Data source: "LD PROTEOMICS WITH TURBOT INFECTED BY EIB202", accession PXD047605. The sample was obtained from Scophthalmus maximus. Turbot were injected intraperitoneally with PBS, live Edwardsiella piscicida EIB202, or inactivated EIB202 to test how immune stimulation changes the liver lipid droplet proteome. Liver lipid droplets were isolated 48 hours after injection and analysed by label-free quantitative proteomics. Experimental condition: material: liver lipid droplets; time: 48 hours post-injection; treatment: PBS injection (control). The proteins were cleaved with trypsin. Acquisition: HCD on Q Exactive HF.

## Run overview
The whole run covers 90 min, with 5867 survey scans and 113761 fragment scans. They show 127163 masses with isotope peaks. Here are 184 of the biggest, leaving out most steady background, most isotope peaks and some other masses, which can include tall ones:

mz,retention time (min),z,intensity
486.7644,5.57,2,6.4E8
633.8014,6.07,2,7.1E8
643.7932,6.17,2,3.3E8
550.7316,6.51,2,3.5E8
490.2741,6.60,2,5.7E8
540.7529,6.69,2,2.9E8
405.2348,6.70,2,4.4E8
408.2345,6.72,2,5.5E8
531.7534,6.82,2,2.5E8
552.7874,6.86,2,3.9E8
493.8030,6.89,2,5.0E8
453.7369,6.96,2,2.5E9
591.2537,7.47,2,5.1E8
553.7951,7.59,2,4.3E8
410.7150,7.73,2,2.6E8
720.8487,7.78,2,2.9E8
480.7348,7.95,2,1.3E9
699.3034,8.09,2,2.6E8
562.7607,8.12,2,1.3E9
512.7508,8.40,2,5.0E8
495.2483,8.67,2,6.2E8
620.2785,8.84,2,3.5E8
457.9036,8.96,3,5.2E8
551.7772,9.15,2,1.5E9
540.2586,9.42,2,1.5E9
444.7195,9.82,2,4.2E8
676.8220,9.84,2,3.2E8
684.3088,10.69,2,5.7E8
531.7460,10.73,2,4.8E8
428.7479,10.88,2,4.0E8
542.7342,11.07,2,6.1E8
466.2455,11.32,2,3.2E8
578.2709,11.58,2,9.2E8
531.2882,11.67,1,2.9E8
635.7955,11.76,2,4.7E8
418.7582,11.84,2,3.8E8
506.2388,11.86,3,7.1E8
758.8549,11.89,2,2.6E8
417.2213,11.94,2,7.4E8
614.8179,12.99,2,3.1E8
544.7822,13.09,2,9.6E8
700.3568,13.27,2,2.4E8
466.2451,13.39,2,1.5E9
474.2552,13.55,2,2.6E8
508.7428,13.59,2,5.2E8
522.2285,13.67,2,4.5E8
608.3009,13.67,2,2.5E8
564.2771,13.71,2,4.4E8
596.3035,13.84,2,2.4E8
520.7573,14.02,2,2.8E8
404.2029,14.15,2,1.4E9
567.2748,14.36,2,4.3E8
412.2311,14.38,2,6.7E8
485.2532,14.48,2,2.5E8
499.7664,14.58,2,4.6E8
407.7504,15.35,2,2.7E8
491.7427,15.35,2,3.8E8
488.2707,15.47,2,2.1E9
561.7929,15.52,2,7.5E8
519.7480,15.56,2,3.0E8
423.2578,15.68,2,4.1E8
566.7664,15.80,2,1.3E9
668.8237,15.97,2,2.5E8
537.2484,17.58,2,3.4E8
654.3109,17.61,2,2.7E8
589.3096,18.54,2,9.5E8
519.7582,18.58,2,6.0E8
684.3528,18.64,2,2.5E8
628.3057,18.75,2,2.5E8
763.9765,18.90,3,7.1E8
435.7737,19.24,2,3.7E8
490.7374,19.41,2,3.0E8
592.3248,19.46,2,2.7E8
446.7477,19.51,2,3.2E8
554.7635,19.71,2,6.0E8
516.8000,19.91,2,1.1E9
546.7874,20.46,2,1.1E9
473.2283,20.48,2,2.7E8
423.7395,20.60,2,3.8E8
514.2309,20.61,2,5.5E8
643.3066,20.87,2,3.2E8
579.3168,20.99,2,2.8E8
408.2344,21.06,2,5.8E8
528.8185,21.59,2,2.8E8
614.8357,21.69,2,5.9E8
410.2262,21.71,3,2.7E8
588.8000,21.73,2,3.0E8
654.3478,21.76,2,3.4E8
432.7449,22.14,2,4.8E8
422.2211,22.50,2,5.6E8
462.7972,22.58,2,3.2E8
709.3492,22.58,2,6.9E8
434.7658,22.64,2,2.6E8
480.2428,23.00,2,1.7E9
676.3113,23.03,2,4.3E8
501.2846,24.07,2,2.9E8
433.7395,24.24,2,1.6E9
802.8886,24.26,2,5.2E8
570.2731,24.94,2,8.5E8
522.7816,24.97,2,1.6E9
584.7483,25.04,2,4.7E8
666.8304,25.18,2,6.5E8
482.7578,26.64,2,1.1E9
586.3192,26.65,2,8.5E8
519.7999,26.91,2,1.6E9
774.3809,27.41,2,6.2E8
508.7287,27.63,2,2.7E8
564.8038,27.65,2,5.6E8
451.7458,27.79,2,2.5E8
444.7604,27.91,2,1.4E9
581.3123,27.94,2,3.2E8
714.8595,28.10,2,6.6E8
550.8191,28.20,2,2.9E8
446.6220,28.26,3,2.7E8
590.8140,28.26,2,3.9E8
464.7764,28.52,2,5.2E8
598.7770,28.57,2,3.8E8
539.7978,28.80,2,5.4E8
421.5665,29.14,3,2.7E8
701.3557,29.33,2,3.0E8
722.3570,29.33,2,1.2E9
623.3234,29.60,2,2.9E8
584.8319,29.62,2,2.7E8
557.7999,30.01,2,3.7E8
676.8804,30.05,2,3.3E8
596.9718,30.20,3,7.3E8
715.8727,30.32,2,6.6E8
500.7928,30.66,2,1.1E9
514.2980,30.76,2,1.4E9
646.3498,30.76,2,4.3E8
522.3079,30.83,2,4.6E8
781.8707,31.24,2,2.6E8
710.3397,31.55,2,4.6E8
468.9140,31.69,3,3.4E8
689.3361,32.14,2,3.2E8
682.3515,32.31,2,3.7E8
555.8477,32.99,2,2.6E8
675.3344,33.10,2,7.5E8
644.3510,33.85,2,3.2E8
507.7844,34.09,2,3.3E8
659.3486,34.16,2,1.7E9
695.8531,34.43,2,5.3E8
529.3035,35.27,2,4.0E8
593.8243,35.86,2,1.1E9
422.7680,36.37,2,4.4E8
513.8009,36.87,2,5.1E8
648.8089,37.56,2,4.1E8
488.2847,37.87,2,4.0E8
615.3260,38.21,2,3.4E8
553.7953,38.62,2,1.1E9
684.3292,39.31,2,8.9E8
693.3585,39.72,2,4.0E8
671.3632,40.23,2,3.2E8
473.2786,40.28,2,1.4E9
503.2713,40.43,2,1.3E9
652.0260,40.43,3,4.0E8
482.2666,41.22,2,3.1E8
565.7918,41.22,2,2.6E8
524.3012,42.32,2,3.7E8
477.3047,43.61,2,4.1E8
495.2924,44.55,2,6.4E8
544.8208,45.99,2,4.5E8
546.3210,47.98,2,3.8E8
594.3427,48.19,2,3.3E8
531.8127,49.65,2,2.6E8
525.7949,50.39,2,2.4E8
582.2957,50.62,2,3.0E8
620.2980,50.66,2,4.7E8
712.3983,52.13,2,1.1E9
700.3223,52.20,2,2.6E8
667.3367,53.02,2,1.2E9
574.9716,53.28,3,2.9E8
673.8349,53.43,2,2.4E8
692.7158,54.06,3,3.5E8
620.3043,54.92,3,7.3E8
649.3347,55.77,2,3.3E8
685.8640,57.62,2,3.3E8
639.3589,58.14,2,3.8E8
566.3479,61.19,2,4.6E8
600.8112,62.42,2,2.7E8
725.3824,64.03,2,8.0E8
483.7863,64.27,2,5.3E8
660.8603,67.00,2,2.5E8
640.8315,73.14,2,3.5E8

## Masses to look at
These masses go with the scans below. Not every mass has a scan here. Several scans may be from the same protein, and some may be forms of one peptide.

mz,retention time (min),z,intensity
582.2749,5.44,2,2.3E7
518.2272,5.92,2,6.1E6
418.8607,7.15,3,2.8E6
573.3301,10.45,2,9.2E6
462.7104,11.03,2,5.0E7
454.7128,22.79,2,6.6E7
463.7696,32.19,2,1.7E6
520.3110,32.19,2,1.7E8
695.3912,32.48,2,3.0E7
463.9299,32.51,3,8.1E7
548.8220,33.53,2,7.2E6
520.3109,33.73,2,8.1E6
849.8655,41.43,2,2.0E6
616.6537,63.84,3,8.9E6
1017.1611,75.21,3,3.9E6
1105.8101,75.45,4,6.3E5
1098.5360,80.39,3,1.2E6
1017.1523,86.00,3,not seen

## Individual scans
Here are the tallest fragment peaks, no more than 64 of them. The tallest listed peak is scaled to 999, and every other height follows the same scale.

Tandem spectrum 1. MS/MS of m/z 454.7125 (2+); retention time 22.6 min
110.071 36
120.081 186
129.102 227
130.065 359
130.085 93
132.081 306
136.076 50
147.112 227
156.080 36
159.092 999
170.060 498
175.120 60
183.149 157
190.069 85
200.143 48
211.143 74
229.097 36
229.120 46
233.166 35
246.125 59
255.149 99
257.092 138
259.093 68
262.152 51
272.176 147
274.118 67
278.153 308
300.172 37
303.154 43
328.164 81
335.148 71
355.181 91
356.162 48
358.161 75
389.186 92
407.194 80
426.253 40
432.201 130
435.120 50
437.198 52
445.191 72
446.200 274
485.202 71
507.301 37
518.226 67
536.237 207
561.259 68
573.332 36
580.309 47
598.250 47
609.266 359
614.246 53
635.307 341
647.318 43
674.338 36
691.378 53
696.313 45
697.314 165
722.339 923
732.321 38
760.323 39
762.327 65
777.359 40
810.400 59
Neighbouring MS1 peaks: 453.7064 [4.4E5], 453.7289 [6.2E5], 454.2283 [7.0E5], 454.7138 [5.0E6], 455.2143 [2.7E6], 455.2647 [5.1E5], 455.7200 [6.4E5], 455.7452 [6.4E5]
Shortlist:
* WSVEEMK [confident, 99%]
Explained peaks:
  129.102 y1-18
  130.085 y1-17
  147.112 y1
  159.092 immonium W
  229.120 internal VE
  246.125 a2
  259.093 internal EE
  274.118 b2
  278.153 y2
  358.161 internal VEE
  389.186 y3-18
  407.194 y3
  445.191 internal SVEE
  446.200 p-17^2+
  518.226 y4-18
  536.237 y4
  635.307 y5
  722.339 y6

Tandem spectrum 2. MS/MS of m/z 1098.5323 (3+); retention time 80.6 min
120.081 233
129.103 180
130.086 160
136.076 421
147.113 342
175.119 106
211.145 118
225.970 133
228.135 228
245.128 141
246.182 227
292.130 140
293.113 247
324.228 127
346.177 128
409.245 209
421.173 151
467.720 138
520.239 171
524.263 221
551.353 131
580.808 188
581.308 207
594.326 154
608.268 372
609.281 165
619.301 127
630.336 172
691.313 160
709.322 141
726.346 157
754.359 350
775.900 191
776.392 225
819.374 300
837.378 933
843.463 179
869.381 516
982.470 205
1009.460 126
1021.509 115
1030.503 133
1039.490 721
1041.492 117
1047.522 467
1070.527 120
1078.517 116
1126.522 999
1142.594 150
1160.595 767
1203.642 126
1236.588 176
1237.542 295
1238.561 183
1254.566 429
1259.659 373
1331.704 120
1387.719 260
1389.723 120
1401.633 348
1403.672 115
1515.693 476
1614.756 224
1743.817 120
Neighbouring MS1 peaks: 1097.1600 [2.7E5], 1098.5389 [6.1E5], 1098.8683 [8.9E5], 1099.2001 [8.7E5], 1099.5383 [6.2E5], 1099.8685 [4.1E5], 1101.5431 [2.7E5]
Shortlist:
* PFTFDTQPLIVQYEVNFQSGIDC(cam)GGAYVK [confident, 99%]
Explained peaks:
  120.081 immonium F
  129.103 y1-18
  130.086 y1-17
  136.076 immonium Y
  147.113 y1
  211.145 internal PL
  228.135 internal VQ
  245.128 b2
  246.182 y2
  292.130 internal QY
  293.113 internal YE
  324.228 internal PLI
  346.177 b3
  409.245 y3
  421.173 internal QYE
  520.239 y10^2+
  551.353 internal PLIVQ
  594.326 y6
  608.268 b5
  691.313 b6-18
  709.322 b6
  754.359 y7
  819.374 b7-18
  837.378 b7
  869.381 y8
  982.470 y9
  1009.460 y18-17^2+
  1030.503 b9-17
  1039.490 y10
  1047.522 b9
  1126.522 y11
  1142.594 b10-18
  1160.595 b10
  1236.588 y12-18
  1237.542 y12-17
  1254.566 y12
  1259.659 b11
  1387.719 b12
  1401.633 y13
  1515.693 y14
  1614.756 y15
  1743.817 y16

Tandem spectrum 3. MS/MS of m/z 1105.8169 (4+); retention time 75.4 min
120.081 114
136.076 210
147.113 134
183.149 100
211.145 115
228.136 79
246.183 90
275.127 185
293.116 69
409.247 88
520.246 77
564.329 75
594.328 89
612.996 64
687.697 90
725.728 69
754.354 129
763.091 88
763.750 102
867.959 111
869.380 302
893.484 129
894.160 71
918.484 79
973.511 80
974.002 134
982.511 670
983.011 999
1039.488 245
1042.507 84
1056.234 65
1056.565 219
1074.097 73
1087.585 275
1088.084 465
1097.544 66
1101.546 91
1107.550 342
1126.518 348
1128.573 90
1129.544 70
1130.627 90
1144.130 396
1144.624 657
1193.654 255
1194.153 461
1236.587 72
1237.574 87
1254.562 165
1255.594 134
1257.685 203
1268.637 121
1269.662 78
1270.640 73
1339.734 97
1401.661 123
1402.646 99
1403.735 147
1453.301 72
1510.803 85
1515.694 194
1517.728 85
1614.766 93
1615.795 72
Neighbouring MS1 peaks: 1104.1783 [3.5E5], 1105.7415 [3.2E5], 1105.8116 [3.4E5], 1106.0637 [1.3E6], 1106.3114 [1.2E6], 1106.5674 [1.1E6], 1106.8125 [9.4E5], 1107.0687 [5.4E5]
Relative to scan 2, this peptide measures about 1126.66 Da heavier. Shared peaks include scan 2's y8, y10, y10^2+, y11, y12, y13, y14 and y15.
Shortlist:
* HHAISAQLLRPFTFDTQPLIVQYEVNFQSGIDC(cam)GGAYVK [probable, 90%]
Explained peaks:
  120.081 immonium F
  136.076 immonium Y
  147.113 y1
  183.149 internal PL-28
  211.145 internal PL
  228.136 internal VQ
  246.183 y2
  275.127 b2
  293.116 internal YE
  409.247 y3
  520.246 y10^2+
  564.329 b10^2+
  594.328 y6
  687.697 b18^3+
  754.354 y7
  763.091 b20^3+
  867.959 b15^2+
  869.380 y8
  918.484 b16^2+
  973.511 b17-18^2+
  974.002 b17-17^2+
  982.511 b17^2+
  983.011 b17^2+ isotope
  1039.488 y10
  1056.234 b27^3+
  1056.565 b27^3+ isotope
  1087.585 b19^2+
  1088.084 b19^2+ isotope
  1101.546 p-17^4+
  1126.518 y11
  1144.130 b20^2+
  1144.624 b20^2+ isotope
  1193.654 b21^2+
  1194.153 b21^2+ isotope
  1236.587 y12-18
  1237.574 y12-17
  1254.562 y12
  1257.685 b22^2+
  1268.637 y33^3+
  1401.661 y13
  1403.735 b24^2+
  1453.301 b25^2+
  1515.694 y14
  1614.766 y15

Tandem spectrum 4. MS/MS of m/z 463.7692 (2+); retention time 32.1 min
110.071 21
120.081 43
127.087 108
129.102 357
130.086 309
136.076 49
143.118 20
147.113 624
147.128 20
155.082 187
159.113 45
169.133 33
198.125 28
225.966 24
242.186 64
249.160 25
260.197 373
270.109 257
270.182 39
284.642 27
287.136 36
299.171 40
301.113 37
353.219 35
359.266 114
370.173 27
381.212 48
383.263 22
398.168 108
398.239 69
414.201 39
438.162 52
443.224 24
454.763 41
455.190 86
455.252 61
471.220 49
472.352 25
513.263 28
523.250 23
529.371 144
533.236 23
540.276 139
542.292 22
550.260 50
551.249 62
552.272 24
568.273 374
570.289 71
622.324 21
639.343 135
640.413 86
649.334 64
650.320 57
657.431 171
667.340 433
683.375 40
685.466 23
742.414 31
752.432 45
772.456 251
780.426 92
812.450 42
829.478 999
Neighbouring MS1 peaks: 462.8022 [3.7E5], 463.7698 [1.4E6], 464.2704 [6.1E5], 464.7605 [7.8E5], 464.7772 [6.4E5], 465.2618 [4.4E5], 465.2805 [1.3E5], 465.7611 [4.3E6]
Shortlist:
* PGDQGLVLK [confident, 99%]
Explained peaks:
  127.087 a2
  129.102 y1-18
  130.086 y1-17
  147.113 y1
  155.082 b2
  242.186 y2-18
  260.197 y2
  270.109 b3
  270.182 internal GLV
  299.171 internal QGL
  301.113 internal GDQ
  359.266 y3
  370.173 a4
  383.263 internal GLVL
  398.168 b4
  398.239 internal QGLV
  414.201 internal DQGL
  438.162 b5-17
  454.763 p-18^2+
  455.190 b5
  455.252 p-17^2+
  472.352 y4
  529.371 y5
  540.276 a6
  550.260 b6-18
  551.249 b6-17
  568.273 b6
  639.343 a7
  649.334 b7-18
  650.320 b7-17
  657.431 y6
  667.340 b7
  752.432 a8
  772.456 y7
  780.426 b8
  812.450 y8-17
  829.478 y8

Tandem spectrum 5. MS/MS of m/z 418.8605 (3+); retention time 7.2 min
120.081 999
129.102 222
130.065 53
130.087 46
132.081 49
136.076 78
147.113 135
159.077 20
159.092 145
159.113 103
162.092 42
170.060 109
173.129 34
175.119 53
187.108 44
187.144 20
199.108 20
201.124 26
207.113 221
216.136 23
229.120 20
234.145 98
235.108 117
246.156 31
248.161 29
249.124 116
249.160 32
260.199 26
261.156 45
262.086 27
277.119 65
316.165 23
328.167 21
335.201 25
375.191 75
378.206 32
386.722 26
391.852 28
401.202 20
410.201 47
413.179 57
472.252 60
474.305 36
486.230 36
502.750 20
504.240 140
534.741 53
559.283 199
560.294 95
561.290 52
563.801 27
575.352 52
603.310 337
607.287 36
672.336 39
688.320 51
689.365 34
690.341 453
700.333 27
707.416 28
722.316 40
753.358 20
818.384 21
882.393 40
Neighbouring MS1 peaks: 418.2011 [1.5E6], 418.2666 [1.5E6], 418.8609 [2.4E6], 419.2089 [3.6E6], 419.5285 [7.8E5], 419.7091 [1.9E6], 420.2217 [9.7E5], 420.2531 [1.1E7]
Compared with scan 1, this peptide measures about 346.15 Da heavier. Recurring here: scan 1's y1. Moved by the same mass: that scan's y3 to 753.358 (y6 here), y4 to 882.393 (y7 here).
Shortlist:
* WSVEEM(ox)KDSK [likely, 75%]
Explained peaks:
  129.102 y1-18
  130.087 y1-17
  147.113 y1
  159.092 immonium W
  216.136 y2-18
  234.145 y2
  413.179 p-17^3+
  502.750 y9-64^2+
  534.741 y9^2+
  607.287 y5-17
  753.358 y6
  818.384 y7-64
  882.393 y7

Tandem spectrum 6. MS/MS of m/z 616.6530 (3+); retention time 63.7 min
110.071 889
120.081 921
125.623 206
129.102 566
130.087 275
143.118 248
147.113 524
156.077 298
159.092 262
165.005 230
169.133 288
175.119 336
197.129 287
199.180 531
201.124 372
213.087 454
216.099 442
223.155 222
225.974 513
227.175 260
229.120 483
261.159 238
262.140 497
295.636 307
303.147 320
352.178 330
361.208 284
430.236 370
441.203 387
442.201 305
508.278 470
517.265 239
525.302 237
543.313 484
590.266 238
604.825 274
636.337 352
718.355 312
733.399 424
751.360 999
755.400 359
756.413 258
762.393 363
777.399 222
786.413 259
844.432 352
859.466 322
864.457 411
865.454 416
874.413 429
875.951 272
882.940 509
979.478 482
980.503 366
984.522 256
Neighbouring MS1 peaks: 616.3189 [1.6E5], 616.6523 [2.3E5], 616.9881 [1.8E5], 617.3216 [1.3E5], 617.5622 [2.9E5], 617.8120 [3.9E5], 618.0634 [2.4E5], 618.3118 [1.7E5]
Shortlist:
* LLSQTPDLDLDQFVDK with an M+1 precursor [confident, 99%]
Explained peaks:
  120.081 immonium F
  129.102 y1-18
  130.087 y1-17
  147.113 y1
  199.180 a2
  227.175 b2
  262.140 y2
  361.208 y3
  508.278 y4
  525.302 b5-18
  543.313 b5
  636.337 y5
  751.360 y6
  755.400 b7
  864.457 y7
  865.454 y7 isotope
  979.478 y8

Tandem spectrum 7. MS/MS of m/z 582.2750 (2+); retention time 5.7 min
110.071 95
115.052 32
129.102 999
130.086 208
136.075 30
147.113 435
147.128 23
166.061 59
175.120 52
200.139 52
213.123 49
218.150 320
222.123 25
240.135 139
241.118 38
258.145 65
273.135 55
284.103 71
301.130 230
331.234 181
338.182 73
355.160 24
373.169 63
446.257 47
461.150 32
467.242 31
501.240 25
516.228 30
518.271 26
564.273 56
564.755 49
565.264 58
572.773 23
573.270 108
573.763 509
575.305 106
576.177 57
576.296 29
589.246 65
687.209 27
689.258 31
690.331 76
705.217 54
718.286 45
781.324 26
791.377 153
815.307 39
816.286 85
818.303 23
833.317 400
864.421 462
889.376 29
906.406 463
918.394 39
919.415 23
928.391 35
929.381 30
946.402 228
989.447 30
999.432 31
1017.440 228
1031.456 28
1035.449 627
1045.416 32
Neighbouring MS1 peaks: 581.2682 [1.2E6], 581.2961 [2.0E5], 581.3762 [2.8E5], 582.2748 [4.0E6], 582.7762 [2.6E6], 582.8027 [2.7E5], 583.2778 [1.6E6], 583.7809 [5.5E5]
Shortlist:
* KEDTDEDIAK [confident, 99%]
Explained peaks:
  129.102 y1-18
  130.086 y1-17
  147.113 y1
  200.139 y2-18
  218.150 y2
  240.135 b2-18
  241.118 b2-17
  258.145 b2
  331.234 y3
  355.160 b3-18
  373.169 b3
  446.257 y4
  461.150 internal EDTD
  573.270 p-18^2+
  573.763 p-17^2+
  575.305 y5
  589.246 b5
  690.331 y6
  718.286 b6
  791.377 y7
  815.307 b7-18
  816.286 b7-17
  833.317 b7
  889.376 y8-17
  906.406 y8
  928.391 b8-18
  929.381 b8-17
  946.402 b8
  989.447 a9
  999.432 b9-18
  1017.440 b9
  1035.449 y9

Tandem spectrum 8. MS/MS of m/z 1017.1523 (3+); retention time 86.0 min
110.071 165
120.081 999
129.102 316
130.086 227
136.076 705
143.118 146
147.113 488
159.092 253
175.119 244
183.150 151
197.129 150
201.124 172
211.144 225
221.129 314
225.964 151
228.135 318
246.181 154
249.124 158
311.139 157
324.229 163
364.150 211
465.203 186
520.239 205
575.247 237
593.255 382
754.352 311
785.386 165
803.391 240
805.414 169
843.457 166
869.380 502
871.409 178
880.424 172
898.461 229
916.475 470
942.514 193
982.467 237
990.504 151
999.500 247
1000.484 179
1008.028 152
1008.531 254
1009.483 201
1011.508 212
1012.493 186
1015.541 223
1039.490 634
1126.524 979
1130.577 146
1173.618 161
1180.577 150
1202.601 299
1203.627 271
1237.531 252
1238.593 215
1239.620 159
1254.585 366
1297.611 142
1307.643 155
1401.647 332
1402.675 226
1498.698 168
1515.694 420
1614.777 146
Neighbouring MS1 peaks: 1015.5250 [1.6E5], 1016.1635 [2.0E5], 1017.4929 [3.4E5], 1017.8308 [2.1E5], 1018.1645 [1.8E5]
Relative to scan 2, this peptide measures about 244.14 Da lighter. The peaks in common include scan 2's y9, y10, y10^2+, y11, y12, y13, y14 and y15. Moved by the same mass: scan 2's b9 to 803.391 (b7 here), b10 to 916.475 (b8 here), b11 to 1015.541 (b9 here).
Shortlist:
* TFDTQPLIVQYEVNFQSGIDC(cam)GGAYVK [probable, 90%]
Explained peaks:
  120.081 immonium F
  129.102 y1-18
  130.086 y1-17
  136.076 immonium Y
  147.113 y1
  183.150 internal PL-28
  211.144 internal PL
  221.129 a2
  228.135 internal VQ
  246.181 y2
  249.124 b2
  324.229 internal PLI
  364.150 b3
  465.203 b4
  520.239 y10^2+
  575.247 b5-18
  593.255 b5
  754.352 y7
  785.386 b7-18
  803.391 b7
  869.380 y8
  898.461 b8-18
  916.475 b8
  982.467 y9
  1015.541 b9
  1039.490 y10
  1126.524 y11
  1180.577 y21^2+
  1237.531 y12-17
  1254.585 y12
  1401.647 y13
  1515.694 y14
  1614.777 y15

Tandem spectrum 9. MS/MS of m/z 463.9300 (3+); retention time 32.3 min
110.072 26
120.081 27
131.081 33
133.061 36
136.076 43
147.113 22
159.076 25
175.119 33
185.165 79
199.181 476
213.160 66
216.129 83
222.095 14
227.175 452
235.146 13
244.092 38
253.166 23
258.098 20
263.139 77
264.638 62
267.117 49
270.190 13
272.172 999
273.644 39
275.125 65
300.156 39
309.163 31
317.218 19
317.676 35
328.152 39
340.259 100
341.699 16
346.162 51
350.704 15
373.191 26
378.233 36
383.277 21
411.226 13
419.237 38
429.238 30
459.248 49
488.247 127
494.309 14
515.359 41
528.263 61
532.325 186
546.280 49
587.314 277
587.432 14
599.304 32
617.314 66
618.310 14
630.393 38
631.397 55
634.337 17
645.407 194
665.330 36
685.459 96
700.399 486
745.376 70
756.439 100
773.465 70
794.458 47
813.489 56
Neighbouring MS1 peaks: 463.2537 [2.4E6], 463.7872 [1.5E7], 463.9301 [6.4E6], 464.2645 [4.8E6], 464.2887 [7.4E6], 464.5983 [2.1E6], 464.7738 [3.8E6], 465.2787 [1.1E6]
Shortlist:
* HHAISAQLLRPF [confident, 99%]
Explained peaks:
  110.072 immonium H
  120.081 immonium F
  263.139 y2
  264.638 b5-18^2+
  273.644 b5^2+
  275.125 b2
  300.156 b6-18^2+
  309.163 b6^2+
  328.152 b3-18
  346.162 b3
  373.191 b7^2+
  383.277 internal LLR
  419.237 y3
  459.248 b4
  528.263 b5-18
  532.325 y4
  546.280 b5
  599.304 b6-18
  617.314 b6
  645.407 y5
  745.376 b7
  756.439 y6-17
  773.465 y6

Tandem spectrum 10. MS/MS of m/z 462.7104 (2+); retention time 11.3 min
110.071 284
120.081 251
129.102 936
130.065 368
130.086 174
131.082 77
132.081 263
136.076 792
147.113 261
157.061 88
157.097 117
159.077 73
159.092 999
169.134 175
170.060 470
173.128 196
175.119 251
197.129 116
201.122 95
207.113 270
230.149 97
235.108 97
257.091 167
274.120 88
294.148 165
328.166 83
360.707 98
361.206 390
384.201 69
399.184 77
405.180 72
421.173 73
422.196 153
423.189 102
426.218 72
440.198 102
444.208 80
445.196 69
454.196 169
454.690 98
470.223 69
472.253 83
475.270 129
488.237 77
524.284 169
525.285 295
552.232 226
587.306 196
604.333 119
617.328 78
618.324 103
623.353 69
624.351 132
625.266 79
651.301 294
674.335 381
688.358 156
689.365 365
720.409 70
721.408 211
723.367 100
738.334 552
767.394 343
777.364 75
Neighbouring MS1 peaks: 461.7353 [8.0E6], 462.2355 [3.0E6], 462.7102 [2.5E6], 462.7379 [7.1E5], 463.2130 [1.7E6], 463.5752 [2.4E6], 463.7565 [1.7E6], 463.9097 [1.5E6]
Against scan 1, this peptide measures about 16.00 Da heavier. The peaks in common include that scan's b2 and y1. Moved by the same mass: that scan's y2 to 294.148, y3 to 423.189, y4 to 552.232, y5 to 651.301, y6 to 738.334.
Shortlist:
* WSVEEM(ox)K [confident, 99%]
Explained peaks:
  129.102 y1-18
  130.086 y1-17
  147.113 y1
  159.092 immonium W
  230.149 y2-64
  274.120 b2
  294.148 y2
  405.180 y3-18
  423.189 y3
  454.196 p-17^2+
  488.237 y4-64
  552.232 y4
  587.306 y5-64
  651.301 y5
  674.335 y6-64
  738.334 y6

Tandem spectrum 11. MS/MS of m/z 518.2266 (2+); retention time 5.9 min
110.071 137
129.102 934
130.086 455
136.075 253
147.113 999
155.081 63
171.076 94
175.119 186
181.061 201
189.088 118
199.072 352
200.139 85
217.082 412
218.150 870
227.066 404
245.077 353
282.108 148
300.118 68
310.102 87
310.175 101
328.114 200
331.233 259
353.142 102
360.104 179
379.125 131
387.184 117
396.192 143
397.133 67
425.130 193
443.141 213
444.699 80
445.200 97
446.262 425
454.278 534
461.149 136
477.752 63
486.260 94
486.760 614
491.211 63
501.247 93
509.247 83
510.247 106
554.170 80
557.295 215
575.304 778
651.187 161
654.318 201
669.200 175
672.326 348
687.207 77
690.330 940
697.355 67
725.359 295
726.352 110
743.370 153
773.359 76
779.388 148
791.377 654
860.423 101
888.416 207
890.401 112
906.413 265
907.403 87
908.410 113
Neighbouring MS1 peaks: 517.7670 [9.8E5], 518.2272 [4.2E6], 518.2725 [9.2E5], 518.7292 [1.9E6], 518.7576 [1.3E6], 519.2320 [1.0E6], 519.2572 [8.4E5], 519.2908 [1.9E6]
Against scan 7, this peptide measures about 128.10 Da lighter. The peaks in common include that scan's y1, y2, y3, y4, y5, y6, y7 and y8. Moved by the same mass: scan 7's b3 to 245.077 (b2 here), b5 to 461.149 (b4 here).
Shortlist:
* EDTDEDIAK [confident, 99%]
Explained peaks:
  129.102 y1-18
  130.086 y1-17
  147.113 y1
  200.139 y2-18
  217.082 a2
  218.150 y2
  227.066 b2-18
  245.077 b2
  328.114 b3-18
  331.233 y3
  360.104 internal DED
  387.184 y7-18^2+
  396.192 y7^2+
  443.141 b4-18
  444.699 y8-18^2+
  446.262 y4
  461.149 b4
  557.295 y5-18
  575.304 y5
  672.326 y6-18
  687.207 b6-18
  690.330 y6
  791.377 y7
  906.413 y8

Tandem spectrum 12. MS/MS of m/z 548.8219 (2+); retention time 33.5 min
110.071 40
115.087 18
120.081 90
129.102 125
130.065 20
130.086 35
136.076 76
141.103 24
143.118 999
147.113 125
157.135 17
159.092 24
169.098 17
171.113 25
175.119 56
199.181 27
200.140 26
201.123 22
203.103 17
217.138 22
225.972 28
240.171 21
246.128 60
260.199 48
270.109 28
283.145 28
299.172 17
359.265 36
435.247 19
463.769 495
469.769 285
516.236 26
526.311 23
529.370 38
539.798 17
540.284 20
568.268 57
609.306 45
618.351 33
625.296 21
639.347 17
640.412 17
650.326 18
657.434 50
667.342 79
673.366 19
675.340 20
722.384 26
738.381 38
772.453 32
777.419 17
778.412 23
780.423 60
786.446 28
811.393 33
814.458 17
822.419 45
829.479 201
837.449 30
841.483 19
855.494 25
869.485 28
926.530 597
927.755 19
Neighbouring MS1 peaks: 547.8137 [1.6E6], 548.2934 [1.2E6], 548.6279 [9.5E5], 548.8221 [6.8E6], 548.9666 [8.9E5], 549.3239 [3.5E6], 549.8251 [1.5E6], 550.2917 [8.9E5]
Compared with scan 4, the neutral mass is about 170.11 Da heavier. Recurring here: that scan's y1, y2, y3, y5, y6, y7 and y8. Moved by the same mass: scan 4's b4 to 568.268 (b5 here), b5 to 625.296 (b6 here), b6 to 738.381 (b7 here), b7 to 837.449 (b8 here).
Shortlist:
* (cam)-LPGDQGLVLK [probable, 90%]
Explained peaks:
  129.102 y1-18
  130.086 y1-17
  143.118 a1
  147.113 y1
  171.113 b1
  240.171 a2
  260.199 y2
  270.109 internal PGD
  299.172 internal QGL
  359.265 y3
  463.769 y9^2+
  529.370 y5
  568.268 b5
  625.296 b6
  640.412 y6-17
  657.434 y6
  738.381 b7
  772.453 y7
  829.479 y8
  837.449 b8
  926.530 y9

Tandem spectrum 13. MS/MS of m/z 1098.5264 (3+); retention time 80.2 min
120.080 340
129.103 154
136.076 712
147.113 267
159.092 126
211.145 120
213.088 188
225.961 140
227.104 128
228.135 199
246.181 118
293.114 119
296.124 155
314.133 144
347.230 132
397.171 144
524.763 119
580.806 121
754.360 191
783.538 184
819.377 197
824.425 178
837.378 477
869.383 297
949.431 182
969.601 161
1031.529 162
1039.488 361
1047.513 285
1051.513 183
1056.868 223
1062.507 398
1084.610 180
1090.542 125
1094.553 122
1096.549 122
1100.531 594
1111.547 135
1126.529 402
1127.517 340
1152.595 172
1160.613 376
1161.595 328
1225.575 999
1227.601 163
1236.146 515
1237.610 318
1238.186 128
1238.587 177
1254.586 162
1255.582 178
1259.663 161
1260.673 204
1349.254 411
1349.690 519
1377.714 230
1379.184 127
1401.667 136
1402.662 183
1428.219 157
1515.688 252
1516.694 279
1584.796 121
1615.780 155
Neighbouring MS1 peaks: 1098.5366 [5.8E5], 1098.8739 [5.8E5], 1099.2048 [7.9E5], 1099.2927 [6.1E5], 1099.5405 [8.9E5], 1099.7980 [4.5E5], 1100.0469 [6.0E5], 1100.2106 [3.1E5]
Same precursor as scan 2 and at about the same time. Recurring here: that scan's y1, y2, y7, y8, y10, y11, y12 and y14.
Shortlist:
* PFTFDTQPLIVQYEVNFQSGIDC(cam)GGAYVK [probable, 90%]
Explained peaks:
  120.080 immonium F
  129.103 y1-18
  136.076 immonium Y
  147.113 y1
  246.181 y2
  754.360 y7
  819.377 b7-18
  837.378 b7
  869.383 y8
  1039.488 y10
  1047.513 b9
  1126.529 y11
  1160.613 b10
  1254.586 y12
  1255.582 y12 isotope
  1259.663 b11
  1260.673 b11 isotope
  1515.688 y14
  1516.694 y14 isotope

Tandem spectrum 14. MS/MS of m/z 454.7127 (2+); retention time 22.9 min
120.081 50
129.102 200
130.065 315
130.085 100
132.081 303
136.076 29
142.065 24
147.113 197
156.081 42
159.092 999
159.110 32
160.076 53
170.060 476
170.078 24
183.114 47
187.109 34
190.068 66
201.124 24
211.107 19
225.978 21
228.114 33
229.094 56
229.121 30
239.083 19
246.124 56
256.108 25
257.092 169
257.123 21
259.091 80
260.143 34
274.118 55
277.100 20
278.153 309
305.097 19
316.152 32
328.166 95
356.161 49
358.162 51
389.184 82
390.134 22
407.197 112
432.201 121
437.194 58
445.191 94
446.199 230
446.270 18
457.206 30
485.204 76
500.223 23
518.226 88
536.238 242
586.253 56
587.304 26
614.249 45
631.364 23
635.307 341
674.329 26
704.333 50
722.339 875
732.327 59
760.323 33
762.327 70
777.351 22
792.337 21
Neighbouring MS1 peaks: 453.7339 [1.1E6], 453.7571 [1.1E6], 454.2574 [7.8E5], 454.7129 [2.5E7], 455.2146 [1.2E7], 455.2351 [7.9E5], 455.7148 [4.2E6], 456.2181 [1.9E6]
Same precursor as scan 1 and at about the same time. Recurring here: that scan's b2, y1, y2, y3, y4, y5 and y6.
Shortlist:
* WSVEEMK [confident, 99%]
Explained peaks:
  129.102 y1-18
  130.085 y1-17
  147.113 y1
  159.092 immonium W
  187.109 internal SV
  246.124 a2
  256.108 b2-18
  259.091 internal EE
  260.143 y2-18
  274.118 b2
  278.153 y2
  316.152 internal SVE
  358.162 internal VEE
  389.184 y3-18
  390.134 internal EEM
  407.197 y3
  445.191 internal SVEE
  446.199 p-17^2+
  518.226 y4-18
  536.238 y4
  635.307 y5
  704.333 y6-18
  722.339 y6

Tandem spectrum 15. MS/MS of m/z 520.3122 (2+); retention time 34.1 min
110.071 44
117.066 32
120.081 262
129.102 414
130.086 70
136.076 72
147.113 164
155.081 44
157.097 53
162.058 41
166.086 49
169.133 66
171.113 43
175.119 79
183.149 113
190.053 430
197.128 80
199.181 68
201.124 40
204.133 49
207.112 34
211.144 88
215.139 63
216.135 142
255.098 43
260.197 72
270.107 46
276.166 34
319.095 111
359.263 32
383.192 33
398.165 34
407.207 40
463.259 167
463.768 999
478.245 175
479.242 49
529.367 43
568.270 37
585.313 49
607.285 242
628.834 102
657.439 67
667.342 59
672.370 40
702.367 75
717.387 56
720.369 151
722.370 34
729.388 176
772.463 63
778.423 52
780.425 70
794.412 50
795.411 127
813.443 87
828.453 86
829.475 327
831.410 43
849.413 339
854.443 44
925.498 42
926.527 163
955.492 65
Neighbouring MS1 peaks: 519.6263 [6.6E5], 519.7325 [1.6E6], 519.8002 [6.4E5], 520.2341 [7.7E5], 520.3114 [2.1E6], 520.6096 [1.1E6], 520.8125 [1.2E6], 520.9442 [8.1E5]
Relative to scan 12, the neutral mass is about 57.02 Da lighter. Shared peaks include scan 12's y1, y2, y3, y5, y7, y8, y9 and y9^2+. Moved by the same mass: scan 12's b6 to 568.270, b8 to 780.425.
Shortlist:
* LPGDQGLVLK [confident, 99%]
Explained peaks:
  129.102 y1-18
  130.086 y1-17
  147.113 y1
  183.149 a2
  211.144 b2
  260.197 y2
  270.107 internal PGD
  359.263 y3
  383.192 b4
  398.165 internal PGDQ
  463.768 y9^2+
  529.367 y5
  568.270 b6
  772.463 y7
  780.425 b8
  829.475 y8
  926.527 y9

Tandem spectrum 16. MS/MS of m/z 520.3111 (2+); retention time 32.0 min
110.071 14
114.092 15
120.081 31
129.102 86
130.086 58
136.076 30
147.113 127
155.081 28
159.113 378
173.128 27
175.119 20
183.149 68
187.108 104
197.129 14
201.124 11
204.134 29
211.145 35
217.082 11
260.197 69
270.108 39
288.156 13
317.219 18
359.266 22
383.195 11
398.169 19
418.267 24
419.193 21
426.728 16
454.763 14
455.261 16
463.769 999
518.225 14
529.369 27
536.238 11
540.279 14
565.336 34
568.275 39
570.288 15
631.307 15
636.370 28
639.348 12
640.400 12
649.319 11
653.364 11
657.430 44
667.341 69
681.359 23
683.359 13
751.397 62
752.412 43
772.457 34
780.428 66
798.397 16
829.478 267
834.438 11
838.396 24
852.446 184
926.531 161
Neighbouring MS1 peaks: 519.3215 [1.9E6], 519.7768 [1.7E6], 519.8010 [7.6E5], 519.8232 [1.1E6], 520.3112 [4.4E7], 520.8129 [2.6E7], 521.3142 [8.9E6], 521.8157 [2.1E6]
The same precursor as scan 15, but 2 min earlier. Recurring here: scan 15's y1, y2, y3, y5, y7, y8, y9 and y9^2+.
Shortlist:
* LPGDQGLVLK [confident, 99%]
Explained peaks:
  129.102 y1-18
  130.086 y1-17
  147.113 y1
  155.081 internal PG
  183.149 a2
  211.145 b2
  260.197 y2
  270.108 internal PGD
  359.266 y3
  383.195 b4
  398.169 internal PGDQ
  454.763 y9-18^2+
  455.261 y9-17^2+
  463.769 y9^2+
  529.369 y5
  540.279 a6
  568.275 b6
  640.400 y6-17
  653.364 a7
  657.430 y6
  681.359 b7
  772.457 y7
  780.428 b8
  829.478 y8
  926.531 y9

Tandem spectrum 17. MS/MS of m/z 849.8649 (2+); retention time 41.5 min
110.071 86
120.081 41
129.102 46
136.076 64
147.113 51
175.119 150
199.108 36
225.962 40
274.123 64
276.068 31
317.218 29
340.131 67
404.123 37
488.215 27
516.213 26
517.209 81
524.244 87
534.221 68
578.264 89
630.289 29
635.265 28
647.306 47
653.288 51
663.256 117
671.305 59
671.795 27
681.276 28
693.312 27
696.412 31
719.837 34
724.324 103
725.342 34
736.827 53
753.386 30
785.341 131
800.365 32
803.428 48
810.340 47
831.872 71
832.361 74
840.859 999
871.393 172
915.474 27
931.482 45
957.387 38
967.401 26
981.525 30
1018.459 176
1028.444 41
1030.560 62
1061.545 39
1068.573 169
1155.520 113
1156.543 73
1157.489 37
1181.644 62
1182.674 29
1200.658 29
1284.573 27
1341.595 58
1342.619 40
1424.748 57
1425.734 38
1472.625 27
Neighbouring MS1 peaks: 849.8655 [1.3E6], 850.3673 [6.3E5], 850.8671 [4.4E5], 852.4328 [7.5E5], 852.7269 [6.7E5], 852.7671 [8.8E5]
Shortlist:
* EPMGEHFFAESFDR [confident, 99%]
Explained peaks:
  110.071 immonium H
  120.081 immonium F
  175.119 y1
  199.108 a2
  340.131 b3-18
  524.244 y4
  578.264 y9^2+
  653.288 y5
  663.256 b6-18
  671.305 y11^2+
  724.324 y6
  785.341 y13^2+
  840.859 p-18^2+
  871.393 y7
  957.387 b8-18
  1018.459 y8
  1155.520 y9
  1284.573 y10
  1341.595 y11
  1472.625 y12

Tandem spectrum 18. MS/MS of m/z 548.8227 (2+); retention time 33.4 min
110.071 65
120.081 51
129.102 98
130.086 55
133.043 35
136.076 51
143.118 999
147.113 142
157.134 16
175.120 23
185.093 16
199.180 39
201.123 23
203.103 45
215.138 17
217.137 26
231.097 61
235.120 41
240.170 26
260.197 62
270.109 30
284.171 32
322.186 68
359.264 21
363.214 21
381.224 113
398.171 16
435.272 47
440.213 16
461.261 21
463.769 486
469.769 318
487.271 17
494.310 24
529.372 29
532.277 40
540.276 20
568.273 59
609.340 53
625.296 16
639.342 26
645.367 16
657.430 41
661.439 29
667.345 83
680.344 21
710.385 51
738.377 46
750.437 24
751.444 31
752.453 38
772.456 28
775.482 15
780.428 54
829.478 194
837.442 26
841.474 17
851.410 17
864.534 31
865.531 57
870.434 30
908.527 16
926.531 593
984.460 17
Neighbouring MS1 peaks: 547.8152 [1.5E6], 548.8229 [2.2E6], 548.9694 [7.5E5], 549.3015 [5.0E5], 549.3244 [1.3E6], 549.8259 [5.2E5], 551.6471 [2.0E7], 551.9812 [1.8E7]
The same precursor as scan 12 and at about the same time. Shared peaks include scan 12's y2, y3, y5, y6, y7, y8, y9 and y9^2+.
Shortlist:
* (cam)-LPGDQGLVLK [probable, 90%]
Explained peaks:
  129.102 y1-18
  130.086 y1-17
  143.118 a1
  147.113 y1
  240.170 a2
  260.197 y2
  270.109 internal PGD
  359.264 y3
  440.213 b4
  463.769 y9^2+
  529.372 y5
  540.276 a5
  568.273 b5
  625.296 b6
  657.430 y6
  710.385 a7
  738.377 b7
  772.456 y7
  829.478 y8
  837.442 b8
  908.527 y9-18
  926.531 y9

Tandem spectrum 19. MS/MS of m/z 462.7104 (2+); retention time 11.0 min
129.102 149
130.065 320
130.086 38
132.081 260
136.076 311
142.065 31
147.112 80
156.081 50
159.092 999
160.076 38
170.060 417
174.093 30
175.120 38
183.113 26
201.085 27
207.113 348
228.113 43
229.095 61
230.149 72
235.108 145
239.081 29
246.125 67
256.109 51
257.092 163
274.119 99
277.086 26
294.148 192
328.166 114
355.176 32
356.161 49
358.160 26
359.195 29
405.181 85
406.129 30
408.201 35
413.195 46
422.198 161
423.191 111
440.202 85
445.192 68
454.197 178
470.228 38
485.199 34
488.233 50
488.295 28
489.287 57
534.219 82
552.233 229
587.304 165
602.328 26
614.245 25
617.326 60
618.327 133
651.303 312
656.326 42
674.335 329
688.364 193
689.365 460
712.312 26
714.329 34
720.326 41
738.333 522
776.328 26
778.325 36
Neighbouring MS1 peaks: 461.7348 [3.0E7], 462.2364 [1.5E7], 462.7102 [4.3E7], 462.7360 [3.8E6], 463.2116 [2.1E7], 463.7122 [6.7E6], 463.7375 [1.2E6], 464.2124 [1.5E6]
The same precursor as scan 10 and at about the same time. Shared peaks include that scan's b2, y1, y2, y3, y4, y5 and y6.
Shortlist:
* WSVEEM(ox)K [confident, 99%]
Explained peaks:
  129.102 y1-18
  130.086 y1-17
  147.112 y1
  159.092 immonium W
  230.149 y2-64
  246.125 a2
  256.109 b2-18
  274.119 b2
  294.148 y2
  355.176 b3-18
  358.160 internal VEE
  359.195 y3-64
  405.181 y3-18
  406.129 internal EEM(ox)
  423.191 y3
  445.192 internal SVEE
  454.197 p-17^2+
  488.233 y4-64
  534.219 y4-18
  552.233 y4
  587.304 y5-64
  651.303 y5
  674.335 y6-64
  720.326 y6-18
  738.333 y6

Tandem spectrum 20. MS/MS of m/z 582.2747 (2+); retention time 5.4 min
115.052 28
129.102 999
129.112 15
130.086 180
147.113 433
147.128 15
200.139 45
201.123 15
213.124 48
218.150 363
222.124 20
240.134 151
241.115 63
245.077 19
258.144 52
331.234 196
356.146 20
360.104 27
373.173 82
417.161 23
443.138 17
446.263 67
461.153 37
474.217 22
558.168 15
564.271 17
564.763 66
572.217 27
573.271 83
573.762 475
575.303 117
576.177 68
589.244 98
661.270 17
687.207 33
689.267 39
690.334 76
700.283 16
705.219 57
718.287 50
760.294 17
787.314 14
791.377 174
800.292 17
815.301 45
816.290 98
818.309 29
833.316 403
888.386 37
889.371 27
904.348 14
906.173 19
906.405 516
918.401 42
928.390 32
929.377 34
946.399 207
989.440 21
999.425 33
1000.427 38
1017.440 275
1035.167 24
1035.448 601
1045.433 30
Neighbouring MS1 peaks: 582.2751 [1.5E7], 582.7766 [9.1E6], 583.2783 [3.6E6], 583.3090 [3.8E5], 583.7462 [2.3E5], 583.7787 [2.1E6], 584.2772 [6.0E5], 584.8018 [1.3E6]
Same precursor as scan 7 and at about the same time. Shared peaks include scan 7's y2, y3, y4, y5, y6, y7, y8 and y9.
Shortlist:
* KEDTDEDIAK [confident, 99%]
Explained peaks:
  129.102 y1-18
  130.086 y1-17
  147.113 y1
  200.139 y2-18
  201.123 y2-17
  218.150 y2
  240.134 b2-18
  241.115 b2-17
  245.077 internal ED
  258.144 b2
  331.234 y3
  356.146 b3-17
  360.104 internal DED
  373.173 b3
  417.161 b7^2+
  446.263 y4
  461.153 internal EDTD
  474.217 b4
  572.217 b5-17
  573.271 p-18^2+
  573.762 p-17^2+
  575.303 y5
  589.244 b5
  690.334 y6
  700.283 b6-18
  718.287 b6
  791.377 y7
  815.301 b7-18
  816.290 b7-17
  833.316 b7
  888.386 y8-18
  889.371 y8-17
  906.405 y8
  918.401 a8
  928.390 b8-18
  929.377 b8-17
  946.399 b8
  989.440 a9
  999.425 b9-18
  1000.427 b9-18 isotope
  1017.440 b9
  1035.448 y9

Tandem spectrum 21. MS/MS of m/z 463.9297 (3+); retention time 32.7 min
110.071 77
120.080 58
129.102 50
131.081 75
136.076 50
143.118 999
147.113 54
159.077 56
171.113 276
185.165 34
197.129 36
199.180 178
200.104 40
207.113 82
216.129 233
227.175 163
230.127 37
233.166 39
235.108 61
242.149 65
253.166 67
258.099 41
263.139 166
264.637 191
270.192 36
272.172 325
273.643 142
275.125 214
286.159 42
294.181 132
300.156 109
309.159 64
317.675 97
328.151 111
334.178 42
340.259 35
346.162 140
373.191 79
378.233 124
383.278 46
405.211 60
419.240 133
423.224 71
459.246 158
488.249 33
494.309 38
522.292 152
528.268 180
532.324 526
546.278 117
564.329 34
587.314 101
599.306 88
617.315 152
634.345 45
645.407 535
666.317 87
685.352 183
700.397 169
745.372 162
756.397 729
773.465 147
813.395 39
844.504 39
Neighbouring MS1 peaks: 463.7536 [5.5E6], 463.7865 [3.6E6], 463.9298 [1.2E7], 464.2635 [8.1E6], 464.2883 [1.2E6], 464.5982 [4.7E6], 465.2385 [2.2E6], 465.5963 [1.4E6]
The same precursor as scan 9 and at about the same time. The peaks in common include scan 9's b6^2+, b7, b7^2+, y2, y3, y4, y5 and y6.
Shortlist:
* HHAISAQLLRPF [confident, 99%]
Explained peaks:
  110.071 immonium H
  120.080 immonium F
  131.081 internal SA-28
  159.077 internal SA
  199.180 internal LL-28
  200.104 internal AQ
  227.175 internal LL
  230.127 b4^2+
  242.149 internal QL
  263.139 y2
  264.637 b5-18^2+
  270.192 internal LR
  273.643 b5^2+
  275.125 b2
  300.156 b6-18^2+
  309.159 b6^2+
  328.151 b3-18
  346.162 b3
  373.191 b7^2+
  383.278 internal LLR
  419.240 y3
  459.246 b4
  528.268 b5-18
  532.324 y4
  546.278 b5
  564.329 b10^2+
  599.306 b6-18
  617.315 b6
  645.407 y5
  745.372 b7
  773.465 y6
  844.504 y7

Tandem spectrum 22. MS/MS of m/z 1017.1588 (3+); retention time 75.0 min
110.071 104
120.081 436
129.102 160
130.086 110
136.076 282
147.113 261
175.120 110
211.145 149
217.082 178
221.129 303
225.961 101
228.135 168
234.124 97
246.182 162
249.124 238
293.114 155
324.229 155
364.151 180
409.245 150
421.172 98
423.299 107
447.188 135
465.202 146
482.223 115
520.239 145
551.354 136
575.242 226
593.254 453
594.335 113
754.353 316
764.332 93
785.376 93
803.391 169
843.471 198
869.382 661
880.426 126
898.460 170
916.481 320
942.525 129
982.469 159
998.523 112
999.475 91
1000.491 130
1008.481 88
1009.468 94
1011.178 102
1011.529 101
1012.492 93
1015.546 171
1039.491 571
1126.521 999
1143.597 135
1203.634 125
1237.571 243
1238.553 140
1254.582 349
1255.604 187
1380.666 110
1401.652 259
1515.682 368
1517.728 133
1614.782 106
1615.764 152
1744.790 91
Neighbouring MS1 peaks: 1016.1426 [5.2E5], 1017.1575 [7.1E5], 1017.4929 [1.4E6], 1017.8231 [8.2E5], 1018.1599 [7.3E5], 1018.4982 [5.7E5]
The same precursor as scan 8, but 11 min earlier. Recurring here: that scan's y8, y9, y10, y11, y12, y13, y14 and y15.
Shortlist:
* TFDTQPLIVQYEVNFQSGIDC(cam)GGAYVK [confident, 99%]
Explained peaks:
  120.081 immonium F
  129.102 y1-18
  130.086 y1-17
  136.076 immonium Y
  147.113 y1
  211.145 internal PL
  217.082 internal DT
  221.129 a2
  228.135 internal VQ
  246.182 y2
  249.124 b2
  293.114 internal YE
  324.229 internal PLI
  364.151 b3
  409.245 y3
  421.172 internal QYE
  423.299 internal PLIV
  447.188 b4-18
  465.202 b4
  520.239 internal VQYE
  551.354 internal PLIVQ
  575.242 b5-18
  593.254 b5
  594.335 y6
  754.353 y7
  785.376 b7-18
  803.391 b7
  869.382 y8
  898.460 b8-18
  916.481 b8
  982.469 y9
  998.523 b9-17
  1015.546 b9
  1039.491 y10
  1126.521 y11
  1143.597 b10
  1237.571 y12-17
  1254.582 y12
  1401.652 y13
  1515.682 y14
  1614.782 y15

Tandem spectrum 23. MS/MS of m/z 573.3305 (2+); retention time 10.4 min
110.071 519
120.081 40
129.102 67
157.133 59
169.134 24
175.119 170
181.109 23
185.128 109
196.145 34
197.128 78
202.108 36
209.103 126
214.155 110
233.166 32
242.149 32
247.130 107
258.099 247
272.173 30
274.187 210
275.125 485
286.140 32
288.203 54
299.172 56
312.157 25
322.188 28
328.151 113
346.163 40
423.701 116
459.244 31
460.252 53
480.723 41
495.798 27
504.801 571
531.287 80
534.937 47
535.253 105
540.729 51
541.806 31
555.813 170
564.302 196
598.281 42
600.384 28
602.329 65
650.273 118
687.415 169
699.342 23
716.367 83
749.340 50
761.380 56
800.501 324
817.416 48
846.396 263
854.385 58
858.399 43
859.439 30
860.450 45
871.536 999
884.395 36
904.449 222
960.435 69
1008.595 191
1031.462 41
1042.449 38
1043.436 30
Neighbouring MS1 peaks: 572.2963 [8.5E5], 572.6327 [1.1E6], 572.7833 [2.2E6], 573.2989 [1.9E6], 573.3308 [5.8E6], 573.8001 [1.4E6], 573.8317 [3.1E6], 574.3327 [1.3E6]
Compared with scan 21, this peptide measures about 244.12 Da lighter. Shared peaks include scan 21's b2, b3 and b4. Shifted by that mass: scan 21's y3 to 175.119 (y1 here), y4 to 288.203 (y2 here), y7 to 600.384 (y5 here).
Shortlist:
* HHAISAQLLR [confident, 99%]
Explained peaks:
  110.071 immonium H
  157.133 internal AI-28
  175.119 y1
  181.109 internal HA-28
  185.128 internal AI
  209.103 internal HA
  214.155 internal QL-28
  242.149 internal QL
  247.130 a2
  275.125 b2
  288.203 y2
  322.188 internal HAI
  328.151 b3-18
  346.163 b3
  459.244 b4
  495.798 y9-18^2+
  504.801 y9^2+
  600.384 y5
  687.415 y6
  800.501 y7
  871.536 y8
  1008.595 y9

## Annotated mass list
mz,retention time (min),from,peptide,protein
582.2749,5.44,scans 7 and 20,KEDTDEDIAK,Calnexin (A0A6A4T240)
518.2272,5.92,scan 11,EDTDEDIAK,Calnexin (A0A6A4T240)
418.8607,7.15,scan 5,WSVEEM(ox)KDSK (uncertain),"Calnexin (A0A6A4T240), if the peptide is right"
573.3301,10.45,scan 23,HHAISAQLLR,Calnexin (A0A6A4T240)
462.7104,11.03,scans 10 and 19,WSVEEM(ox)K,Calnexin (A0A6A4T240)
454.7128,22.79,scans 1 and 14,WSVEEMK,Calnexin (A0A6A4T240)
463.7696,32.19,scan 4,PGDQGLVLK,Calnexin (A0A6A4T240)
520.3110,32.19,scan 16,LPGDQGLVLK,Calnexin (A0A6A4T240)
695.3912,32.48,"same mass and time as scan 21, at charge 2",HHAISAQLLRPF,Calnexin (A0A6A4T240)
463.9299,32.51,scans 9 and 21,HHAISAQLLRPF,Calnexin (A0A6A4T240)
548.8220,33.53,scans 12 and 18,(cam)-LPGDQGLVLK,Calnexin (A0A6A4T240)
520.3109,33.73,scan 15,LPGDQGLVLK,Calnexin (A0A6A4T240)
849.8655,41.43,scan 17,EPMGEHFFAESFDR,Calnexin (A0A6A4T240)
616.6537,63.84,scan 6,LLSQTPDLDLDQFVDK with an M+1 precursor,Calnexin (A0A6A4T240)
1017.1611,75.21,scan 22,TFDTQPLIVQYEVNFQSGIDC(cam)GGAYVK,Calnexin (A0A6A4T240)
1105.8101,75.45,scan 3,HHAISAQLLRPFTFDTQPLIVQYEVNFQSGIDC(cam)GGAYVK,Calnexin (A0A6A4T240)
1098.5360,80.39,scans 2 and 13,PFTFDTQPLIVQYEVNFQSGIDC(cam)GGAYVK,Calnexin (A0A6A4T240)
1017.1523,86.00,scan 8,TFDTQPLIVQYEVNFQSGIDC(cam)GGAYVK,Calnexin (A0A6A4T240)

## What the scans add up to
- Scans 1, 2, 3, 4, 6, 7, 8, 9, 10, 11, 12, 13, 14, 15, 16, 17, 18, 19, 20, 21, 22 and 23: 12 peptides of Calnexin (F2P81_008372, A0A6A4T240). These scans cover residues 70-83, 96-105, 110-116, 120-129 and 134-188 of its 610 residues. Scan 5 may belong here too.